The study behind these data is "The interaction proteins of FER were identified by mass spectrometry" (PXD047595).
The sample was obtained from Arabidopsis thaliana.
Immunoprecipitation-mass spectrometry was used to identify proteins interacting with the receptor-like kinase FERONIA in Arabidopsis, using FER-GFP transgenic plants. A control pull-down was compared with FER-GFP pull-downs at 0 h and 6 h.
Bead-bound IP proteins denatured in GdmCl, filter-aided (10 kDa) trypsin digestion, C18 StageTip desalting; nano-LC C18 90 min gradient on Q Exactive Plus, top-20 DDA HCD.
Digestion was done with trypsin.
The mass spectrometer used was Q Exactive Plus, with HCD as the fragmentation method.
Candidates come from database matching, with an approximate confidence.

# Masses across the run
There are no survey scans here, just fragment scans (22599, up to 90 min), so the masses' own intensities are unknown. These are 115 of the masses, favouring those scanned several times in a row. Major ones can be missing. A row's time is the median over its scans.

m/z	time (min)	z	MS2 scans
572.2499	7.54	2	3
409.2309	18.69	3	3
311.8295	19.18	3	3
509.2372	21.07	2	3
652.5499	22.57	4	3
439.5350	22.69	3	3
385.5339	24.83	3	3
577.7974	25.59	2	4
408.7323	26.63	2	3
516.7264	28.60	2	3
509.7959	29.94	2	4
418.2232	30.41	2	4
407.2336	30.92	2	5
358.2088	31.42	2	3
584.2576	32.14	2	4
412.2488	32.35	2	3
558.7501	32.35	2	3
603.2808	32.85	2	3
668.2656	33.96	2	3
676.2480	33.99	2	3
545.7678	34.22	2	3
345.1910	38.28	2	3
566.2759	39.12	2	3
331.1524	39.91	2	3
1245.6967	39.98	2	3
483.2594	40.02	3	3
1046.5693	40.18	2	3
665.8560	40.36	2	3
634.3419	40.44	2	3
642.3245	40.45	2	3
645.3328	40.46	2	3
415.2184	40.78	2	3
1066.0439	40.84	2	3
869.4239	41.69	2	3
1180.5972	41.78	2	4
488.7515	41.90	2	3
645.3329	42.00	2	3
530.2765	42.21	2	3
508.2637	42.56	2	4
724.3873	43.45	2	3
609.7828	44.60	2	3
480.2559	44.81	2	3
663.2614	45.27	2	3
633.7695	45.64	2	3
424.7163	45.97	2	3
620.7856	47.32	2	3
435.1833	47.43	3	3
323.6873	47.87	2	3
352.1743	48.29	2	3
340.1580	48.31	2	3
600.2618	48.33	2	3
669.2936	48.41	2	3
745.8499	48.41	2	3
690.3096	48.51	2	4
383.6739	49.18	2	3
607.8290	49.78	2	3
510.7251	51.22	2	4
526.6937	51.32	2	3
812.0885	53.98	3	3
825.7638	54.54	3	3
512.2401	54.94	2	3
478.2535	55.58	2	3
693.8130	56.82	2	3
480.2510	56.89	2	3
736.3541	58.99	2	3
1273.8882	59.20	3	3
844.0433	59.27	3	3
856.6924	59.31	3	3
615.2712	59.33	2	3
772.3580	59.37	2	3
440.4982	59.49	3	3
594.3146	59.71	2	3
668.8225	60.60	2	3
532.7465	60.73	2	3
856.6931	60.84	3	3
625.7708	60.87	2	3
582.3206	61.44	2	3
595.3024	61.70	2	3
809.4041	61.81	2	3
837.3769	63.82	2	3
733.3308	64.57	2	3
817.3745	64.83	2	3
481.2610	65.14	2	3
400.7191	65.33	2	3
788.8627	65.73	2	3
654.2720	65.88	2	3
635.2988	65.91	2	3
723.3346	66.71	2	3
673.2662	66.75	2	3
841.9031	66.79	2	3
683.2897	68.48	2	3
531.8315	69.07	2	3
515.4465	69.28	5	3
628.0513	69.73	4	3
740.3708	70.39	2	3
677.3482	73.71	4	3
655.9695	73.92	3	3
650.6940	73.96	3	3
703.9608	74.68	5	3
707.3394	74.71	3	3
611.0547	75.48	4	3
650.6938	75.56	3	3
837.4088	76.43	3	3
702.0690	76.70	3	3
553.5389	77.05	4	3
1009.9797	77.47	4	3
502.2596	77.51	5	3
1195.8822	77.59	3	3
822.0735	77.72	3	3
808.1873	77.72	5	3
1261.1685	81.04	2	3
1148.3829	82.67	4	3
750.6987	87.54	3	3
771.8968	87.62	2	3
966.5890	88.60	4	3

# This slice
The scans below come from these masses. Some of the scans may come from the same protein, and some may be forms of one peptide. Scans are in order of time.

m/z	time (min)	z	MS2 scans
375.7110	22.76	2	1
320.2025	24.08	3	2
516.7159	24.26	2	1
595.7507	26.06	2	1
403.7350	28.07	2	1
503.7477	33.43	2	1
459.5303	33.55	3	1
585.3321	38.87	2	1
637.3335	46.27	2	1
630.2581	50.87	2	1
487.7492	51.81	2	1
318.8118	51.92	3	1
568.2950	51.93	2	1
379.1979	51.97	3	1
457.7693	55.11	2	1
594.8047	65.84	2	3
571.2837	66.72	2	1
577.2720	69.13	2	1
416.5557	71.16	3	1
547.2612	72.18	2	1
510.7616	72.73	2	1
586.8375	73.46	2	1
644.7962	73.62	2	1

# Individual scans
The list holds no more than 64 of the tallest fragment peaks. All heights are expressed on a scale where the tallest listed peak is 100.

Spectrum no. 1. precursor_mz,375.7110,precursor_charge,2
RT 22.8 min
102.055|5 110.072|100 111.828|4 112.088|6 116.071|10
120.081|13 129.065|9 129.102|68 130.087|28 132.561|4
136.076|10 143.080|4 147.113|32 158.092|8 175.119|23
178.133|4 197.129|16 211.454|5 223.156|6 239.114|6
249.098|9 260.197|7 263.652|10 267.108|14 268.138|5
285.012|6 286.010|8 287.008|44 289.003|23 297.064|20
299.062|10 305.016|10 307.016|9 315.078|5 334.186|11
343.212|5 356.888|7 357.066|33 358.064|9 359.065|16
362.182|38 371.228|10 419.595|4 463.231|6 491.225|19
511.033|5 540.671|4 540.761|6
Peak assignments: none made
Proposed sequence: no reliable match

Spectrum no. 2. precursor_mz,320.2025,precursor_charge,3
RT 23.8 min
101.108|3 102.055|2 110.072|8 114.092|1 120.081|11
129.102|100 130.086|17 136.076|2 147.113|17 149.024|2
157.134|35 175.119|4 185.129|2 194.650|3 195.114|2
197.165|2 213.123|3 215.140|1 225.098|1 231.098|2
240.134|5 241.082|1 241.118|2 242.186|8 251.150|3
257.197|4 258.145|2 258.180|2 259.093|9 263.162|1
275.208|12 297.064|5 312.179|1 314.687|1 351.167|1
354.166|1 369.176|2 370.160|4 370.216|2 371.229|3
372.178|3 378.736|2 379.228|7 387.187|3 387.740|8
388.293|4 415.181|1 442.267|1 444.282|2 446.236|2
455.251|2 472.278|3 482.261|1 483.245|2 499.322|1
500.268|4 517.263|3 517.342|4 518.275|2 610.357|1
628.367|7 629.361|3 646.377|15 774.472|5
Peak assignments: 147.113 -> y1; 275.208 -> y2; 388.293 -> y3; 194.650 -> y3++; 646.377 -> y5; 774.472 -> y6; 387.740 -> y6++; 444.282 -> y7++; 185.129 -> b2; 442.267 -> b4; 129.102 -> y1-H2O; 130.086 -> y1-NH3; 257.197 -> y2-H2O; 258.180 -> y2-NH3; 499.322 -> y4-H2O; 628.367 -> y5-H2O; 314.687 -> y5-H2O++; 378.736 -> y6-H2O++; 379.228 -> y6-NH3++; 213.123 -> b4-NH3++; 157.134 -> a2; 231.098 -> int(EE-CO); 240.134 -> int(KE-H2O); 241.082 -> int(EE-H2O); 242.186 -> int(IK); 258.145 -> int(KE); 259.093 -> int(EE); 354.166 -> int(EEI-H2O); 369.176 -> int(KEE-H2O); 371.229 -> int(IKE); 372.178 -> int(EEI); 387.187 -> int(KEE); 500.268 -> int(IKEE); 101.108 -> immonium K; 102.055 -> immonium E
Proposed sequence: AIKEEIKK, probability 0.99

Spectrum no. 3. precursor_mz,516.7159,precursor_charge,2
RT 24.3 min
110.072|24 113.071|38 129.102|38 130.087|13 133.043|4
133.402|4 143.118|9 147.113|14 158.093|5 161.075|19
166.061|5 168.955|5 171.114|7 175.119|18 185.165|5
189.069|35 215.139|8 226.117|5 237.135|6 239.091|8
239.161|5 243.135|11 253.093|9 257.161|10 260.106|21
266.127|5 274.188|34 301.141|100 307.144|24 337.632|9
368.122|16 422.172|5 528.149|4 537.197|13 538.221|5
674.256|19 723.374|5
Peak assignments: 147.113 -> y1; 307.144 -> y2; 422.172 -> y3; 537.197 -> y4; 674.256 -> y5; 337.632 -> y5++; 189.069 -> b2; 260.106 -> b3; 129.102 -> y1-H2O; 130.087 -> y1-NH3; 161.075 -> a2; 368.122 -> int(HDD); 528.149 -> int(HDDC(cam)); 110.072 -> immonium H; 133.043 -> immonium C(cam)
Proposed sequence: GMAVHDDC(cam)K, probability 0.99

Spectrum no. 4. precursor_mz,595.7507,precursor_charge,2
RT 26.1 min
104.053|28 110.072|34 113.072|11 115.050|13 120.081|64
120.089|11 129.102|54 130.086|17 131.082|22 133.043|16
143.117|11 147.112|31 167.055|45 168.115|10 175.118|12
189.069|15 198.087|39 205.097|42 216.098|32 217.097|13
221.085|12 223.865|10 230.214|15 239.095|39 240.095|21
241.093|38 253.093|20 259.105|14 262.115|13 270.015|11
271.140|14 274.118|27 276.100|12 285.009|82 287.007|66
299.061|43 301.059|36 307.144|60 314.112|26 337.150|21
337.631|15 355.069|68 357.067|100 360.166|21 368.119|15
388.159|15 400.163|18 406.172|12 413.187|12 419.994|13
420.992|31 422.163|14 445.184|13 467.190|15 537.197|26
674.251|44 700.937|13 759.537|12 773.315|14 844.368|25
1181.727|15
Against scan 3, the neutral mass is about 158.07 Da heavier. The peaks in common include scan 3's y1, y2, y3, y4, y5 and y5++.
Peak assignments: 147.112 -> y1; 307.144 -> y2; 422.163 -> y3; 537.197 -> y4; 674.251 -> y5; 337.631 -> y5++; 773.315 -> y6; 844.368 -> y7; 216.098 -> b3; 129.102 -> y1-H2O; 130.086 -> y1-NH3; 198.087 -> b3-H2O; 400.163 -> b5-H2O; 131.082 -> a2; 276.100 -> int(SGM); 368.119 -> int(HDD); 467.190 -> int(VHDD); 104.053 -> immonium M; 110.072 -> immonium H; 133.043 -> immonium C(cam)
Proposed sequence: ASGMAVHDDC(cam)K, probability 0.99

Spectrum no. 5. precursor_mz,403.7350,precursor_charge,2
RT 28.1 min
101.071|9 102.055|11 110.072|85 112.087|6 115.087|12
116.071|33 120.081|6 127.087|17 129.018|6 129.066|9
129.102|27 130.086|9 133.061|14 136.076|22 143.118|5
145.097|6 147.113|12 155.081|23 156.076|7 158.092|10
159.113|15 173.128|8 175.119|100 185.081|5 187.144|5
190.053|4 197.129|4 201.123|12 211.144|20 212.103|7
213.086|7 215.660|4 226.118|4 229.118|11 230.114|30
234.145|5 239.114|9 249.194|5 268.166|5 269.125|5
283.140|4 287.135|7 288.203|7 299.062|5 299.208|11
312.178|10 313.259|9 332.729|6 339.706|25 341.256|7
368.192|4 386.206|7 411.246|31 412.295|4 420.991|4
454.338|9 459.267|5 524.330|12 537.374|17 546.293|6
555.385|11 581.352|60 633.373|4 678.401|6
Peak assignments: 175.119 -> y1; 312.178 -> y2; 411.246 -> y3; 524.330 -> y4; 581.352 -> y5; 678.401 -> y6; 339.706 -> y6++; 129.066 -> b2; 226.118 -> b3; 283.140 -> b4; 158.092 -> y1-NH3; 101.071 -> a2; 127.087 -> int(GP-CO); 155.081 -> int(GP); 212.103 -> int(GPG); 268.166 -> int(PGI); 110.072 -> immonium H; 112.087 -> immonium R-NH3
Proposed sequence: AGPGIVHR, probability 0.99

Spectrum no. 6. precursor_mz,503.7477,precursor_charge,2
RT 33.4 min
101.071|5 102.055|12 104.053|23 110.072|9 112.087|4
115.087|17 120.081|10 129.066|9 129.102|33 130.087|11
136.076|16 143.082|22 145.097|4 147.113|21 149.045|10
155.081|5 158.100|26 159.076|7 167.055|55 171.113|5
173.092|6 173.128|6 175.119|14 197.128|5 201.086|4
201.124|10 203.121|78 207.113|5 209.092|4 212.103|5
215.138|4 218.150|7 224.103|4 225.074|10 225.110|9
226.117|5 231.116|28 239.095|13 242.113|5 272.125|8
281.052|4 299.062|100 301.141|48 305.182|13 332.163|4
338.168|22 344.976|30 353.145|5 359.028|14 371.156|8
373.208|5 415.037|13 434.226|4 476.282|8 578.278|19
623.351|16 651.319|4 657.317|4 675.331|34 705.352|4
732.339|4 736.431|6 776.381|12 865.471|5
Peak assignments: 147.113 -> y1; 218.150 -> y2; 305.182 -> y3; 434.226 -> y4; 578.278 -> y6; 675.331 -> y7; 338.168 -> y7++; 776.381 -> y8; 231.116 -> b2; 332.163 -> b3; 129.102 -> y1-H2O; 130.087 -> y1-NH3; 201.124 -> y2-NH3; 657.317 -> y7-H2O; 203.121 -> a2; 224.103 -> int(PGS-H2O); 242.113 -> int(PGS); 371.156 -> int(PGSE); 102.055 -> immonium E; 104.053 -> immonium M
Proposed sequence: MVTPGSESAK, probability 0.99

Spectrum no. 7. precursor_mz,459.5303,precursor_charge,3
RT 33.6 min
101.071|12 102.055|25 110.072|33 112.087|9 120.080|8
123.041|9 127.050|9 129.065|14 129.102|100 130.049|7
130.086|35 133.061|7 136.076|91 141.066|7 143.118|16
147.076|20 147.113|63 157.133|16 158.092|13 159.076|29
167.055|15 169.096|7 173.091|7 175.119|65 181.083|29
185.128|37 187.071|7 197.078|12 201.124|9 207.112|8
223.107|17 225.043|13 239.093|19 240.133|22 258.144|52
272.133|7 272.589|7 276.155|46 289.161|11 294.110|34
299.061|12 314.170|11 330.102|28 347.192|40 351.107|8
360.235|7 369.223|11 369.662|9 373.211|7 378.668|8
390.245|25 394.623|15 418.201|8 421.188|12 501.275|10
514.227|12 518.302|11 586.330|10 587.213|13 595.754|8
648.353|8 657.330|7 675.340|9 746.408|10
Peak assignments: 175.119 -> y1; 390.245 -> y3; 518.302 -> y4; 514.227 -> y9++; 595.754 -> y10++; 421.188 -> y11+++; 187.071 -> b2; 158.092 -> y1-NH3; 501.275 -> y4-NH3; 159.076 -> a2; 101.071 -> immonium Q; 102.055 -> immonium E; 112.087 -> immonium R-NH3; 136.076 -> immonium Y
Proposed sequence: DAYVGDEAQSKR plus a calcium ion in place of two protons (+37.947 Da), site not determined, probability 0.40 / something unlisted, probability 0.60

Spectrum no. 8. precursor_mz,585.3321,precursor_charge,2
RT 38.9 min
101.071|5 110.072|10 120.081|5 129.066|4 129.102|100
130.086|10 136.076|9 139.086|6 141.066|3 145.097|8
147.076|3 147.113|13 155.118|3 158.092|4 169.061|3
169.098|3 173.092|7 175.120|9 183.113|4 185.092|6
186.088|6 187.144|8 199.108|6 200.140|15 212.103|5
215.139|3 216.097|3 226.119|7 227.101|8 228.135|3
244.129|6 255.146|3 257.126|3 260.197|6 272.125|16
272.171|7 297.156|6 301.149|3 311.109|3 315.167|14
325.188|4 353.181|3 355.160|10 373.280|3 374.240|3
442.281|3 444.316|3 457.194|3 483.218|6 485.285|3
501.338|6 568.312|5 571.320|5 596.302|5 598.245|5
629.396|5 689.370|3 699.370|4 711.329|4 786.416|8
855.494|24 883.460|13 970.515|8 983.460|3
Peak assignments: 147.113 -> y1; 260.197 -> y2; 373.280 -> y3; 444.316 -> y4; 501.338 -> y5; 629.396 -> y6; 855.494 -> y8; 970.515 -> y9; 200.140 -> b2; 315.167 -> b3; 129.102 -> y1-H2O; 130.086 -> y1-NH3; 183.113 -> b2-NH3; 297.156 -> b3-H2O; 355.160 -> b7-NH3++; 257.126 -> int(QGA); 483.218 -> int(PEQGA); 596.302 -> int(PEQGAL); 101.071 -> immonium Q
Proposed sequence: AKDPEQGALLK, probability 0.99

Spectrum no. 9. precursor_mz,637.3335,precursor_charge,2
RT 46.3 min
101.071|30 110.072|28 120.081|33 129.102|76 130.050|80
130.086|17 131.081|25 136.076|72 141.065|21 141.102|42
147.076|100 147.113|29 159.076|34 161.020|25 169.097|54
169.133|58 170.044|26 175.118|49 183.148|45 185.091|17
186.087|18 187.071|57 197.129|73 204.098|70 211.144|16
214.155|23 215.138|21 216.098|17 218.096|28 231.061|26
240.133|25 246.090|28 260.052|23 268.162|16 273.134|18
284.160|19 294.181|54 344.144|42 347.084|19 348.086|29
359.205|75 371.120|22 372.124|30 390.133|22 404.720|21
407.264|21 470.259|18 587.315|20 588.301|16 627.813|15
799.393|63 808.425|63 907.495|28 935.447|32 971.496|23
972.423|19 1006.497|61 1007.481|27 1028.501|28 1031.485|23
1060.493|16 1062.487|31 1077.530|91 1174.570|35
Peak assignments: 147.076 -> y1; 204.098 -> y2; 935.447 -> y8; 1006.497 -> y9; 1077.530 -> y10; 1174.570 -> y11; 197.129 -> b2; 268.162 -> b3; 907.495 -> b9; 130.050 -> y1-NH3; 186.087 -> y2-H2O; 187.071 -> y2-NH3; 1060.493 -> y10-NH3; 169.133 -> a2; 240.133 -> int(PAA); 101.071 -> immonium Q; 136.076 -> immonium Y
Proposed sequence: VPAASRPVEYGQ, probability 0.95

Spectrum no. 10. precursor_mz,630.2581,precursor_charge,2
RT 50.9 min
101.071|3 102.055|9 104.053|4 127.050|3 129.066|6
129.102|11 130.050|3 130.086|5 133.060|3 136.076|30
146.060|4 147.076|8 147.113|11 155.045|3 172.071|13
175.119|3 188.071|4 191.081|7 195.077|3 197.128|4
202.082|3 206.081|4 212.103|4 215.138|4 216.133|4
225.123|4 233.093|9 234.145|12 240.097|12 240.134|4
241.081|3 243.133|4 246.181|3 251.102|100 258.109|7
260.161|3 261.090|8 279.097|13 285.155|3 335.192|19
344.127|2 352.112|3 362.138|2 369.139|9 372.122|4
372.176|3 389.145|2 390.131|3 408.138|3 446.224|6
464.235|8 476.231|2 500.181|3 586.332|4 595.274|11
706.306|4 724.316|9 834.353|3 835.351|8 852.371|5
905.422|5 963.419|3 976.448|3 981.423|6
Peak assignments: 147.113 -> y1; 234.145 -> y2; 335.192 -> y3; 464.235 -> y4; 595.274 -> y5; 724.316 -> y6; 852.371 -> y7; 981.423 -> y8; 279.097 -> b2; 408.138 -> b3; 129.102 -> y1-H2O; 130.086 -> y1-NH3; 216.133 -> y2-H2O; 446.224 -> y4-H2O; 706.306 -> y6-H2O; 835.351 -> y7-NH3; 261.090 -> b2-H2O; 390.131 -> b3-H2O; 251.102 -> a2; 240.097 -> int(EQ-H2O); 258.109 -> int(EQ); 344.127 -> int(MET-H2O); 362.138 -> int(MET); 389.145 -> int(QEM); 101.071 -> immonium Q; 102.055 -> immonium E; 104.053 -> immonium M; 136.076 -> immonium Y
Proposed sequence: DYEQEMETSK, probability 0.99

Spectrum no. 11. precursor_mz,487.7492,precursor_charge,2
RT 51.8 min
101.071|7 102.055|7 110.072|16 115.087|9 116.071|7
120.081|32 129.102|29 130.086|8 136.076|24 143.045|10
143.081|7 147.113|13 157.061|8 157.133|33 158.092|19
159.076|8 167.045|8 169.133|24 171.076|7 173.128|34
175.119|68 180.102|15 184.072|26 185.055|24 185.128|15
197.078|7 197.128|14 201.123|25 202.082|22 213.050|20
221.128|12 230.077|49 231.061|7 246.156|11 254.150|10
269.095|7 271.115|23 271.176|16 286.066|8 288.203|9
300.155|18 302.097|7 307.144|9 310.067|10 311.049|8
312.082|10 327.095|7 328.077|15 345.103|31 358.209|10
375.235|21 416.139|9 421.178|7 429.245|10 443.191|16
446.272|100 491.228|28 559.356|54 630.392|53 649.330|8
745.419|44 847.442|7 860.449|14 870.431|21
Peak assignments: 175.119 -> y1; 288.203 -> y2; 375.235 -> y3; 446.272 -> y4; 559.356 -> y5; 630.392 -> y6; 745.419 -> y7; 860.449 -> y8; 230.077 -> b2; 345.103 -> b3; 416.139 -> b4; 158.092 -> y1-NH3; 271.176 -> y2-NH3; 358.209 -> y3-NH3; 429.245 -> y4-NH3; 213.050 -> b2-NH3; 327.095 -> b3-H2O; 328.077 -> b3-NH3; 202.082 -> a2; 157.133 -> int(AI-CO); 159.076 -> int(AS); 173.128 -> int(SI-CO); 185.128 -> int(AI); 201.123 -> int(SI); 231.061 -> int(DD); 300.155 -> int(DAI); 302.097 -> int(DDA)
Proposed sequence: NDDAIASIR, probability 0.99

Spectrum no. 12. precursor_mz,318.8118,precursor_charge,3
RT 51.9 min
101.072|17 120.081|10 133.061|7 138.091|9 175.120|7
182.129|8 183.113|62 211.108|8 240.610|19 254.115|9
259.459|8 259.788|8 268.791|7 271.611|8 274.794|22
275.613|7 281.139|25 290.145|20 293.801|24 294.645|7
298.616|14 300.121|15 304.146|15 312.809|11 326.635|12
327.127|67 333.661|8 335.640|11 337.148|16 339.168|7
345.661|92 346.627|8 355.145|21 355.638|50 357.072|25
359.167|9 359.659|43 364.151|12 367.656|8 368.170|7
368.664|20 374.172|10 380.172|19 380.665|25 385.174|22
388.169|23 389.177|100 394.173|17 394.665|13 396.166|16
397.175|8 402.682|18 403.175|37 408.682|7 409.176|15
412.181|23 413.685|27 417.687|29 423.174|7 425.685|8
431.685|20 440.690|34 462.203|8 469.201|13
Peak assignments: none made
Proposed sequence: unknown

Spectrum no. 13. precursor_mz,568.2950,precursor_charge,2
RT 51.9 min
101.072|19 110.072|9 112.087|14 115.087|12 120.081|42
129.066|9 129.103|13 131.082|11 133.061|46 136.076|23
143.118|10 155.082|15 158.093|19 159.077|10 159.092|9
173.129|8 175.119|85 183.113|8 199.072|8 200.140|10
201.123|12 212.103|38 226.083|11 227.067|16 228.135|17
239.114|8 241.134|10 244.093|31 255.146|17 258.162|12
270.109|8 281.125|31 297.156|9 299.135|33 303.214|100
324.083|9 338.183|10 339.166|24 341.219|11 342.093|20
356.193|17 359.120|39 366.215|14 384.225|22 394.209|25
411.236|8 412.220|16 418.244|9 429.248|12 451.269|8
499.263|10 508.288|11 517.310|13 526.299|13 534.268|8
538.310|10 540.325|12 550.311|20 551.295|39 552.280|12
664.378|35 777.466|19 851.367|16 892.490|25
Peak assignments: 175.119 -> y1; 303.214 -> y2; 418.244 -> y3; 517.310 -> y4; 664.378 -> y5; 777.466 -> y6; 892.490 -> y7; 244.093 -> b2; 359.120 -> b3; 158.093 -> y1-NH3; 226.083 -> b2-H2O; 227.067 -> b2-NH3; 342.093 -> b3-NH3; 101.072 -> immonium Q; 112.087 -> immonium R-NH3; 120.081 -> immonium F
Proposed sequence: DQDLFVDKR, probability 0.90

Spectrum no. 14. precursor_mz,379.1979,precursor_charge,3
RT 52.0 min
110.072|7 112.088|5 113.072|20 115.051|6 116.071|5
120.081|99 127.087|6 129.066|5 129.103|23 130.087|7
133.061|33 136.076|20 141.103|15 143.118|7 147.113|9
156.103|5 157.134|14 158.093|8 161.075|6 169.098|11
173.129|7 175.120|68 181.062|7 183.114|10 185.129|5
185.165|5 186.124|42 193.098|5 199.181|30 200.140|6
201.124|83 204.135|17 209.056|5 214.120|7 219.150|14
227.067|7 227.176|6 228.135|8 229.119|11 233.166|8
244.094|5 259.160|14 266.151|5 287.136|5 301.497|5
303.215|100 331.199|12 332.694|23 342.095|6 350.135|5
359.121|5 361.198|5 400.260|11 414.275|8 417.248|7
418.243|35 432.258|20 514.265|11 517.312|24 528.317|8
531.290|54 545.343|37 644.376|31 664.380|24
Same neutral mass as scan 13, at another charge and at about the same time. Recurring here: that scan's b2, b3, y1, y2, y3, y4 and y5.
Peak assignments: 175.120 -> y1; 303.215 -> y2; 418.243 -> y3; 517.312 -> y4; 259.160 -> y4++; 664.380 -> y5; 332.694 -> y5++; 244.094 -> b2; 359.121 -> b3; 158.093 -> y1-NH3; 227.067 -> b2-NH3; 342.095 -> b3-NH3; 112.088 -> immonium R-NH3; 120.081 -> immonium F
Proposed sequence: DQDLFVDKR, probability 0.99

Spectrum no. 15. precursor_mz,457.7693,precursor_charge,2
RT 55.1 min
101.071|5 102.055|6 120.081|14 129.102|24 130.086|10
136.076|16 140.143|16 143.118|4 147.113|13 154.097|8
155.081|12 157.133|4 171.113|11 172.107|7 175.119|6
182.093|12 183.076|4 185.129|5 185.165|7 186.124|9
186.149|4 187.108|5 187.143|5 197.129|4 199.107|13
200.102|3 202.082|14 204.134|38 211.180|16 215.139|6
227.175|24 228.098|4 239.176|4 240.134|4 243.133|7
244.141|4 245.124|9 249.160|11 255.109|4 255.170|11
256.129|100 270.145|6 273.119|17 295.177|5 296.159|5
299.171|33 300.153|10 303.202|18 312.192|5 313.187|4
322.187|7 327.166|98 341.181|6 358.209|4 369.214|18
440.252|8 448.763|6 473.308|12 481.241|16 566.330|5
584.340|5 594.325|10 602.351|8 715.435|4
Peak assignments: 147.113 -> y1; 204.134 -> y2; 303.202 -> y3; 473.308 -> y5; 602.351 -> y6; 715.435 -> y7; 200.102 -> b2; 313.187 -> b3; 129.102 -> y1-H2O; 130.086 -> y1-NH3; 186.124 -> y2-H2O; 187.108 -> y2-NH3; 584.340 -> y6-H2O; 182.093 -> b2-H2O; 183.076 -> b2-NH3; 295.177 -> b3-H2O; 296.159 -> b3-NH3; 481.241 -> b5-H2O; 594.325 -> b6-H2O; 101.071 -> a1; 172.107 -> a2; 448.763 -> prec-H2O++; 300.153 -> int(LEG); 102.055 -> immonium E
Proposed sequence: QALEGIVGK, probability 0.99

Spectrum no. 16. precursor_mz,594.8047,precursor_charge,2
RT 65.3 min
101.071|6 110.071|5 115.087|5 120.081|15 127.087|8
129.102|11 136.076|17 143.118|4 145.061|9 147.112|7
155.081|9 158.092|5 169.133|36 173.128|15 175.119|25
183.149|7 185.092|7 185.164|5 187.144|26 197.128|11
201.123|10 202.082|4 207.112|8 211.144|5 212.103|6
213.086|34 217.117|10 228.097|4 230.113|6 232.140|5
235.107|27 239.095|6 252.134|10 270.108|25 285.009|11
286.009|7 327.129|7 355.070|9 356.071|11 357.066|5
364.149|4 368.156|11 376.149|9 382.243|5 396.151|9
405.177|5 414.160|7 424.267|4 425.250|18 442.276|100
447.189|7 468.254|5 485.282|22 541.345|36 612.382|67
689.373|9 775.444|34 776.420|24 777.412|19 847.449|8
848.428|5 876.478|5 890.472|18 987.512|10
Peak assignments: 175.119 -> y1; 232.140 -> y2; 442.276 -> y4; 541.345 -> y5; 612.382 -> y6; 775.444 -> y7; 890.472 -> y8; 145.061 -> b2; 202.082 -> b3; 414.160 -> b5; 158.092 -> y1-NH3; 424.267 -> y4-H2O; 425.250 -> y4-NH3; 396.151 -> b5-H2O; 127.087 -> int(GP-CO); 155.081 -> int(GP); 169.133 -> int(VP-CO); 183.149 -> int(PL-CO); 185.092 -> int(PD-CO); 197.128 -> int(VP); 207.112 -> int(YA-CO); 211.144 -> int(PL); 212.103 -> int(GGP); 213.086 -> int(PD); 235.107 -> int(YA); 270.108 -> int(GPD); 327.129 -> int(GGPD); 376.149 -> int(PDY); 447.189 -> int(PDYA); 136.076 -> immonium Y
Proposed sequence: SGGPDYAVPLGR, probability 0.99

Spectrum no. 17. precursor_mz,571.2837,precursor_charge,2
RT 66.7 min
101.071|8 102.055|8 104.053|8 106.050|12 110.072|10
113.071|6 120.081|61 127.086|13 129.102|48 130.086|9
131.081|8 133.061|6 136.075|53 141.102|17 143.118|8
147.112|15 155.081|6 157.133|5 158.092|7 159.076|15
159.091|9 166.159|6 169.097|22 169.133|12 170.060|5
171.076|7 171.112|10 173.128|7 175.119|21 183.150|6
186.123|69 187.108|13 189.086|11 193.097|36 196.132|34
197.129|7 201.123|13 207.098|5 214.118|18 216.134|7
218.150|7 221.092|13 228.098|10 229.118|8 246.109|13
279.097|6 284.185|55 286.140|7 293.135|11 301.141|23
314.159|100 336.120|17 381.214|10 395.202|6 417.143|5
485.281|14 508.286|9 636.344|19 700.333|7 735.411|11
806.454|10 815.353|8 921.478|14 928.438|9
Peak assignments: 147.112 -> y1; 218.150 -> y2; 381.214 -> y3; 700.333 -> y6; 815.353 -> y7; 928.438 -> y8; 214.118 -> b2; 129.102 -> y1-H2O; 130.086 -> y1-NH3; 201.123 -> y2-NH3; 186.123 -> a2; 104.053 -> immonium M; 136.075 -> immonium Y
Proposed sequence: NVIDSMTYAK, probability 0.99

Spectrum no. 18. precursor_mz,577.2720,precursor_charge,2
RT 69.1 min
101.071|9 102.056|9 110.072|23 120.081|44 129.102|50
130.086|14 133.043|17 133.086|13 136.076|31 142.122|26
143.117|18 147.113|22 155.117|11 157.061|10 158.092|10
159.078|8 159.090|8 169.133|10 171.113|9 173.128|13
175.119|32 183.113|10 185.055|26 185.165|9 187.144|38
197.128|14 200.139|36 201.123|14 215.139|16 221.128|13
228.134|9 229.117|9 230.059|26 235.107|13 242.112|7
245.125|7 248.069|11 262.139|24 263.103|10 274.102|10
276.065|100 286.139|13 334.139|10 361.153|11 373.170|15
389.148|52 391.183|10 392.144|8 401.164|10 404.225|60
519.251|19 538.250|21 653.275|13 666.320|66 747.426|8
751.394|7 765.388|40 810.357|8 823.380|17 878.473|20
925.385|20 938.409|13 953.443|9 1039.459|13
Peak assignments: 175.119 -> y1; 404.225 -> y4; 519.251 -> y5; 666.320 -> y6; 765.388 -> y7; 878.473 -> y8; 276.065 -> b2; 389.148 -> b3; 158.092 -> y1-NH3; 245.125 -> y2-NH3; 133.043 -> a1; 248.069 -> a2; 361.153 -> a3; 334.139 -> int(FDA); 120.081 -> immonium F
Proposed sequence: C(cam)DLVFDAASR, probability 0.90

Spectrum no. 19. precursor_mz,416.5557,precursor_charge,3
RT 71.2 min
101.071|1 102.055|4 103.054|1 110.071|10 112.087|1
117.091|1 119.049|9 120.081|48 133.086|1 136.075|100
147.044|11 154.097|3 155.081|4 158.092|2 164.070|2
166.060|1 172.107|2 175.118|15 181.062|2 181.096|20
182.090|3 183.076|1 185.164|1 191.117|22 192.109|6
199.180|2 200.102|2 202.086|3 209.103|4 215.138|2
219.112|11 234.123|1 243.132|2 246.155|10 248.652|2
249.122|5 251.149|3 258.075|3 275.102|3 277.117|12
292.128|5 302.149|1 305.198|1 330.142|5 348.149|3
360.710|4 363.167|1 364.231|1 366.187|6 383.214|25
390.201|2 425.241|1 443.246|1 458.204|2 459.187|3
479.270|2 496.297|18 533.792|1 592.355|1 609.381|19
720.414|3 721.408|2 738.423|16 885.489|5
Peak assignments: 175.118 -> y1; 246.155 -> y2; 383.214 -> y3; 192.109 -> y3++; 496.297 -> y4; 248.652 -> y4++; 609.381 -> y5; 738.423 -> y6; 885.489 -> y7; 443.246 -> y7++; 292.128 -> b2; 363.167 -> b3; 158.092 -> y1-NH3; 366.187 -> y3-NH3; 479.270 -> y4-NH3; 592.355 -> y5-NH3; 720.414 -> y6-H2O; 360.710 -> y6-H2O++; 533.792 -> y9-H2O++; 275.102 -> b2-NH3; 172.107 -> int(QA-CO); 191.117 -> int(AF-CO); 200.102 -> int(QA); 209.103 -> int(HA); 215.138 -> int(EL-CO); 219.112 -> int(AF); 243.132 -> int(EL); 249.122 -> int(FE-CO); 251.149 -> int(IH); 277.117 -> int(FE); 364.231 -> int(LIH); 390.201 -> int(FEL); 101.071 -> immonium Q; 102.055 -> immonium E; 110.071 -> immonium H; 112.087 -> immonium R-NH3; 120.081 -> immonium F; 136.075 -> immonium Y
Proposed sequence: YQAFELIHAR, probability 0.99

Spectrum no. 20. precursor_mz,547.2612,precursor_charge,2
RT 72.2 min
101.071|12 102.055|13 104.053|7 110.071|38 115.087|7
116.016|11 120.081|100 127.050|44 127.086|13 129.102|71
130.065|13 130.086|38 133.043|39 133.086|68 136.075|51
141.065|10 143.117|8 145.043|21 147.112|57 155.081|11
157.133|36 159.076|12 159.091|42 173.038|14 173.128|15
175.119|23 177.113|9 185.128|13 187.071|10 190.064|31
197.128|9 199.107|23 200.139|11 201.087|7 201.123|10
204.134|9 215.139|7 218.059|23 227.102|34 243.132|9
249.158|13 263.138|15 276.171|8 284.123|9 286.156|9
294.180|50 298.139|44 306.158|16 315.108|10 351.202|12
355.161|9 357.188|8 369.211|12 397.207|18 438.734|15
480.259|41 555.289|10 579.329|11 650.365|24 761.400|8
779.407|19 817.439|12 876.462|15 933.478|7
Peak assignments: 147.112 -> y1; 294.180 -> y2; 480.259 -> y3; 579.329 -> y4; 650.365 -> y5; 779.407 -> y6; 876.462 -> y7; 438.734 -> y7++; 933.478 -> y8; 218.059 -> b2; 315.108 -> b3; 129.102 -> y1-H2O; 130.086 -> y1-NH3; 276.171 -> y2-H2O; 761.400 -> y6-H2O; 133.043 -> a1; 190.064 -> a2; 284.123 -> int(GPE); 298.139 -> int(PEA); 355.161 -> int(GPEA); 397.207 -> int(PEAV); 102.055 -> immonium E; 120.081 -> immonium F; 159.091 -> immonium W
Proposed sequence: C(cam)GPEAVWFK, probability 0.99

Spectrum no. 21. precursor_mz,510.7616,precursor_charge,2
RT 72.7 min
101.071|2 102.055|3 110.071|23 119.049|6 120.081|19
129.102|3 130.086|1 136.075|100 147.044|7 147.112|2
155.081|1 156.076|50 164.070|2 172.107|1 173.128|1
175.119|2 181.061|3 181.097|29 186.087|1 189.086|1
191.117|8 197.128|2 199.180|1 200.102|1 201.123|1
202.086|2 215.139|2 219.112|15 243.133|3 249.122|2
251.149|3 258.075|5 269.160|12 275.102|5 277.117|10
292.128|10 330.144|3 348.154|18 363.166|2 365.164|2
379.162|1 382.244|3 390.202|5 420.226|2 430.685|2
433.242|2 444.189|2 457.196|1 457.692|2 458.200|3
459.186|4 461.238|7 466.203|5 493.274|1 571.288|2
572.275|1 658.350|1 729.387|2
Against scan 19, this peptide measures about 227.14 Da lighter. Shared peaks include scan 19's b2 and b3. Shifted by that mass: that scan's y3 to 156.076 (y1 here), y4 to 269.160 (y2 here), y5 to 382.244 (y3 here), y7 to 658.350 (y5 here).
Peak assignments: 156.076 -> y1; 269.160 -> y2; 382.244 -> y3; 658.350 -> y5; 729.387 -> y6; 292.128 -> b2; 363.166 -> b3; 251.149 -> y2-H2O; 493.274 -> y4-H2O; 420.226 -> y7-H2O++; 275.102 -> b2-NH3; 172.107 -> int(QA-CO); 191.117 -> int(AF-CO); 200.102 -> int(QA); 215.139 -> int(EL-CO); 219.112 -> int(AF); 243.133 -> int(EL); 249.122 -> int(FE-CO); 277.117 -> int(FE); 330.144 -> int(AFE-H2O); 348.154 -> int(AFE); 390.202 -> int(FEL); 461.238 -> int(AFEL); 101.071 -> immonium Q; 102.055 -> immonium E; 110.071 -> immonium H; 120.081 -> immonium F; 136.075 -> immonium Y
Proposed sequence: YQAFELIH, probability 0.95

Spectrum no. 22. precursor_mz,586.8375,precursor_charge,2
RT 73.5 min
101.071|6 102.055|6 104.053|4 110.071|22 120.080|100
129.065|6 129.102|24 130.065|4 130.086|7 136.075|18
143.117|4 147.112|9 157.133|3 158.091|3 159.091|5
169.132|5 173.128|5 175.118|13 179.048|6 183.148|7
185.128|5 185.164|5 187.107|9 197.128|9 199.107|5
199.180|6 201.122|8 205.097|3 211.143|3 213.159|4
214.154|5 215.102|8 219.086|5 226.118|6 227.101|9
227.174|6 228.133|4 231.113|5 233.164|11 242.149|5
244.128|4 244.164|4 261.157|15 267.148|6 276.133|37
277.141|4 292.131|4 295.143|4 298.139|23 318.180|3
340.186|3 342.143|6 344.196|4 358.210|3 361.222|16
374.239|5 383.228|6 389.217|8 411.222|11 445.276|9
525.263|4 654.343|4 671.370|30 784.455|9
Peak assignments: 147.112 -> y1; 261.157 -> y2; 374.239 -> y3; 445.276 -> y4; 671.370 -> y6; 784.455 -> y7; 129.065 -> b2; 276.133 -> b3; 389.217 -> b4; 129.102 -> y1-H2O; 130.086 -> y1-NH3; 244.128 -> y2-NH3; 654.343 -> y6-NH3; 101.071 -> a2; 361.222 -> a4; 157.133 -> int(AL-CO); 183.148 -> int(IP-CO); 185.128 -> int(AL); 199.107 -> int(PE-CO); 199.180 -> int(II-CO); 205.097 -> int(GF); 211.143 -> int(IP); 227.101 -> int(PE); 227.174 -> int(II); 228.133 -> int(LN); 298.139 -> int(PEA); 318.180 -> int(GFI); 340.186 -> int(IPE); 411.222 -> int(IPEA); 525.263 -> int(PEALN); 102.055 -> immonium E; 120.080 -> immonium F
Proposed sequence: AGFIIPEALNK, probability 0.99

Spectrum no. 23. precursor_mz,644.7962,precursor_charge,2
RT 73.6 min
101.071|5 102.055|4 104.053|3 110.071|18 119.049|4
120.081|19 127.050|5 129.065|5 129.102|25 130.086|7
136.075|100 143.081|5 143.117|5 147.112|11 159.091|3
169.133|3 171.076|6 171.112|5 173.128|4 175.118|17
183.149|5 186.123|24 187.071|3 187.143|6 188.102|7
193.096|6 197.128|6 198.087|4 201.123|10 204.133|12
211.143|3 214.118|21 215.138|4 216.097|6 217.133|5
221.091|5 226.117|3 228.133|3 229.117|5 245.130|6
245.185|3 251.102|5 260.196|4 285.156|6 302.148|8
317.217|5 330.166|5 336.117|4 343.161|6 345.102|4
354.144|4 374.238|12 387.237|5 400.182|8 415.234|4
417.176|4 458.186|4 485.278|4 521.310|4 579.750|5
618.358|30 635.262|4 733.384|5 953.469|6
Peak assignments: 147.112 -> y1; 204.133 -> y2; 317.217 -> y3; 374.238 -> y4; 521.310 -> y5; 618.358 -> y6; 733.384 -> y7; 953.469 -> y9; 336.117 -> b3; 129.102 -> y1-H2O; 130.086 -> y1-NH3; 186.123 -> y2-H2O; 228.133 -> int(GLG); 302.148 -> int(PFG); 415.234 -> int(PFGL); 417.176 -> int(DPFG); 120.081 -> immonium F; 136.075 -> immonium Y
Proposed sequence: GDYGYDPFGLGK, probability 0.99

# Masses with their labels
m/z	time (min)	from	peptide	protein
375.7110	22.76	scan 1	unknown	-
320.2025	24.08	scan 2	AIKEEIKK	MS1 (or a close relative)
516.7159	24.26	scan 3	GMAVHDDC(cam)K	ADF3 (or a close relative)
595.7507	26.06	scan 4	ASGMAVHDDC(cam)K	ADF3 (or a close relative)
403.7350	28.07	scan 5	AGPGIVHR	ACT8 (or a close relative)
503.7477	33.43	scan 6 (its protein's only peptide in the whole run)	MVTPGSESAK	FBA6 (rests on one peptide)
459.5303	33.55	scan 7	DAYVGDEAQSKR with a calcium ion in place of two protons (+37.947 Da); the site is not settled (only a guess)	ACT8 (or a close relative), if the peptide is right
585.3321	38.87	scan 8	AKDPEQGALLK	LHCB5
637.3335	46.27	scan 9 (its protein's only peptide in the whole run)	VPAASRPVEYGQ	SCAMP4 (rests on one peptide)
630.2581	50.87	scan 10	DYEQEMETSK	ACT8 (or a close relative)
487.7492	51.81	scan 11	NDDAIASIR	rps2
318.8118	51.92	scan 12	unknown	-
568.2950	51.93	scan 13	DQDLFVDKR	PER12
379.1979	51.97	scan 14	DQDLFVDKR	PER12
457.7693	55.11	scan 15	QALEGIVGK	MS1
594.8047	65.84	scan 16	SGGPDYAVPLGR	PER12
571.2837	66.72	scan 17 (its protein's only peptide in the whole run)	NVIDSMTYAK	HEXO3 (rests on one peptide)
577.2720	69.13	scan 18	C(cam)DLVFDAASR	rps2
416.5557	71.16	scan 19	YQAFELIHAR	LHCB5
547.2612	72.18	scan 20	C(cam)GPEAVWFK	LHCB5
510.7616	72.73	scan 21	YQAFELIH	LHCB5
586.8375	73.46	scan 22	AGFIIPEALNK	LHCB5
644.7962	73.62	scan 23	GDYGYDPFGLGK	LHCB5

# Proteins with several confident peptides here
- Scans 2 and 15: 2 peptides of 5-methyltetrahydropteroyltriglutamate--homocysteine methyltransferase 1 (MS1, O50008). These scans cover residues 311-319 and 466-473 of its 765 residues. 1 of the peptides could also come from a close relative.
- Scans 3 and 4: 2 peptides of Actin-depolymerizing factor 3 (ADF3, Q9ZSK4). These scans cover residues 5-15 of its 139 residues. Each could also come from a close relative.
- Scans 5 and 10: 2 peptides of Actin-8 (ACT8, Q96293). These scans cover residues 224-233 and 367-374 of its 377 residues. Each could also come from a close relative. Scan 7 may belong here too.
- Scans 8, 19, 20, 21, 22 and 23: 6 peptides of Chlorophyll a-b binding protein CP26, chloroplastic (LHCB5, Q9XF89). These scans cover residues 91-102, 110-119, 126-136, 141-149 and 212-222 of its 280 residues.
- Scans 11 and 18: 2 peptides of Small ribosomal subunit protein uS2c (rps2, P56797). These scans cover residues 58-67 and 207-215 of its 236 residues.
- Scans 13, 14 and 16: 2 peptides of Peroxidase 12 (PER12, Q96520). These scans cover residues 155-166 and 284-292 of its 358 residues.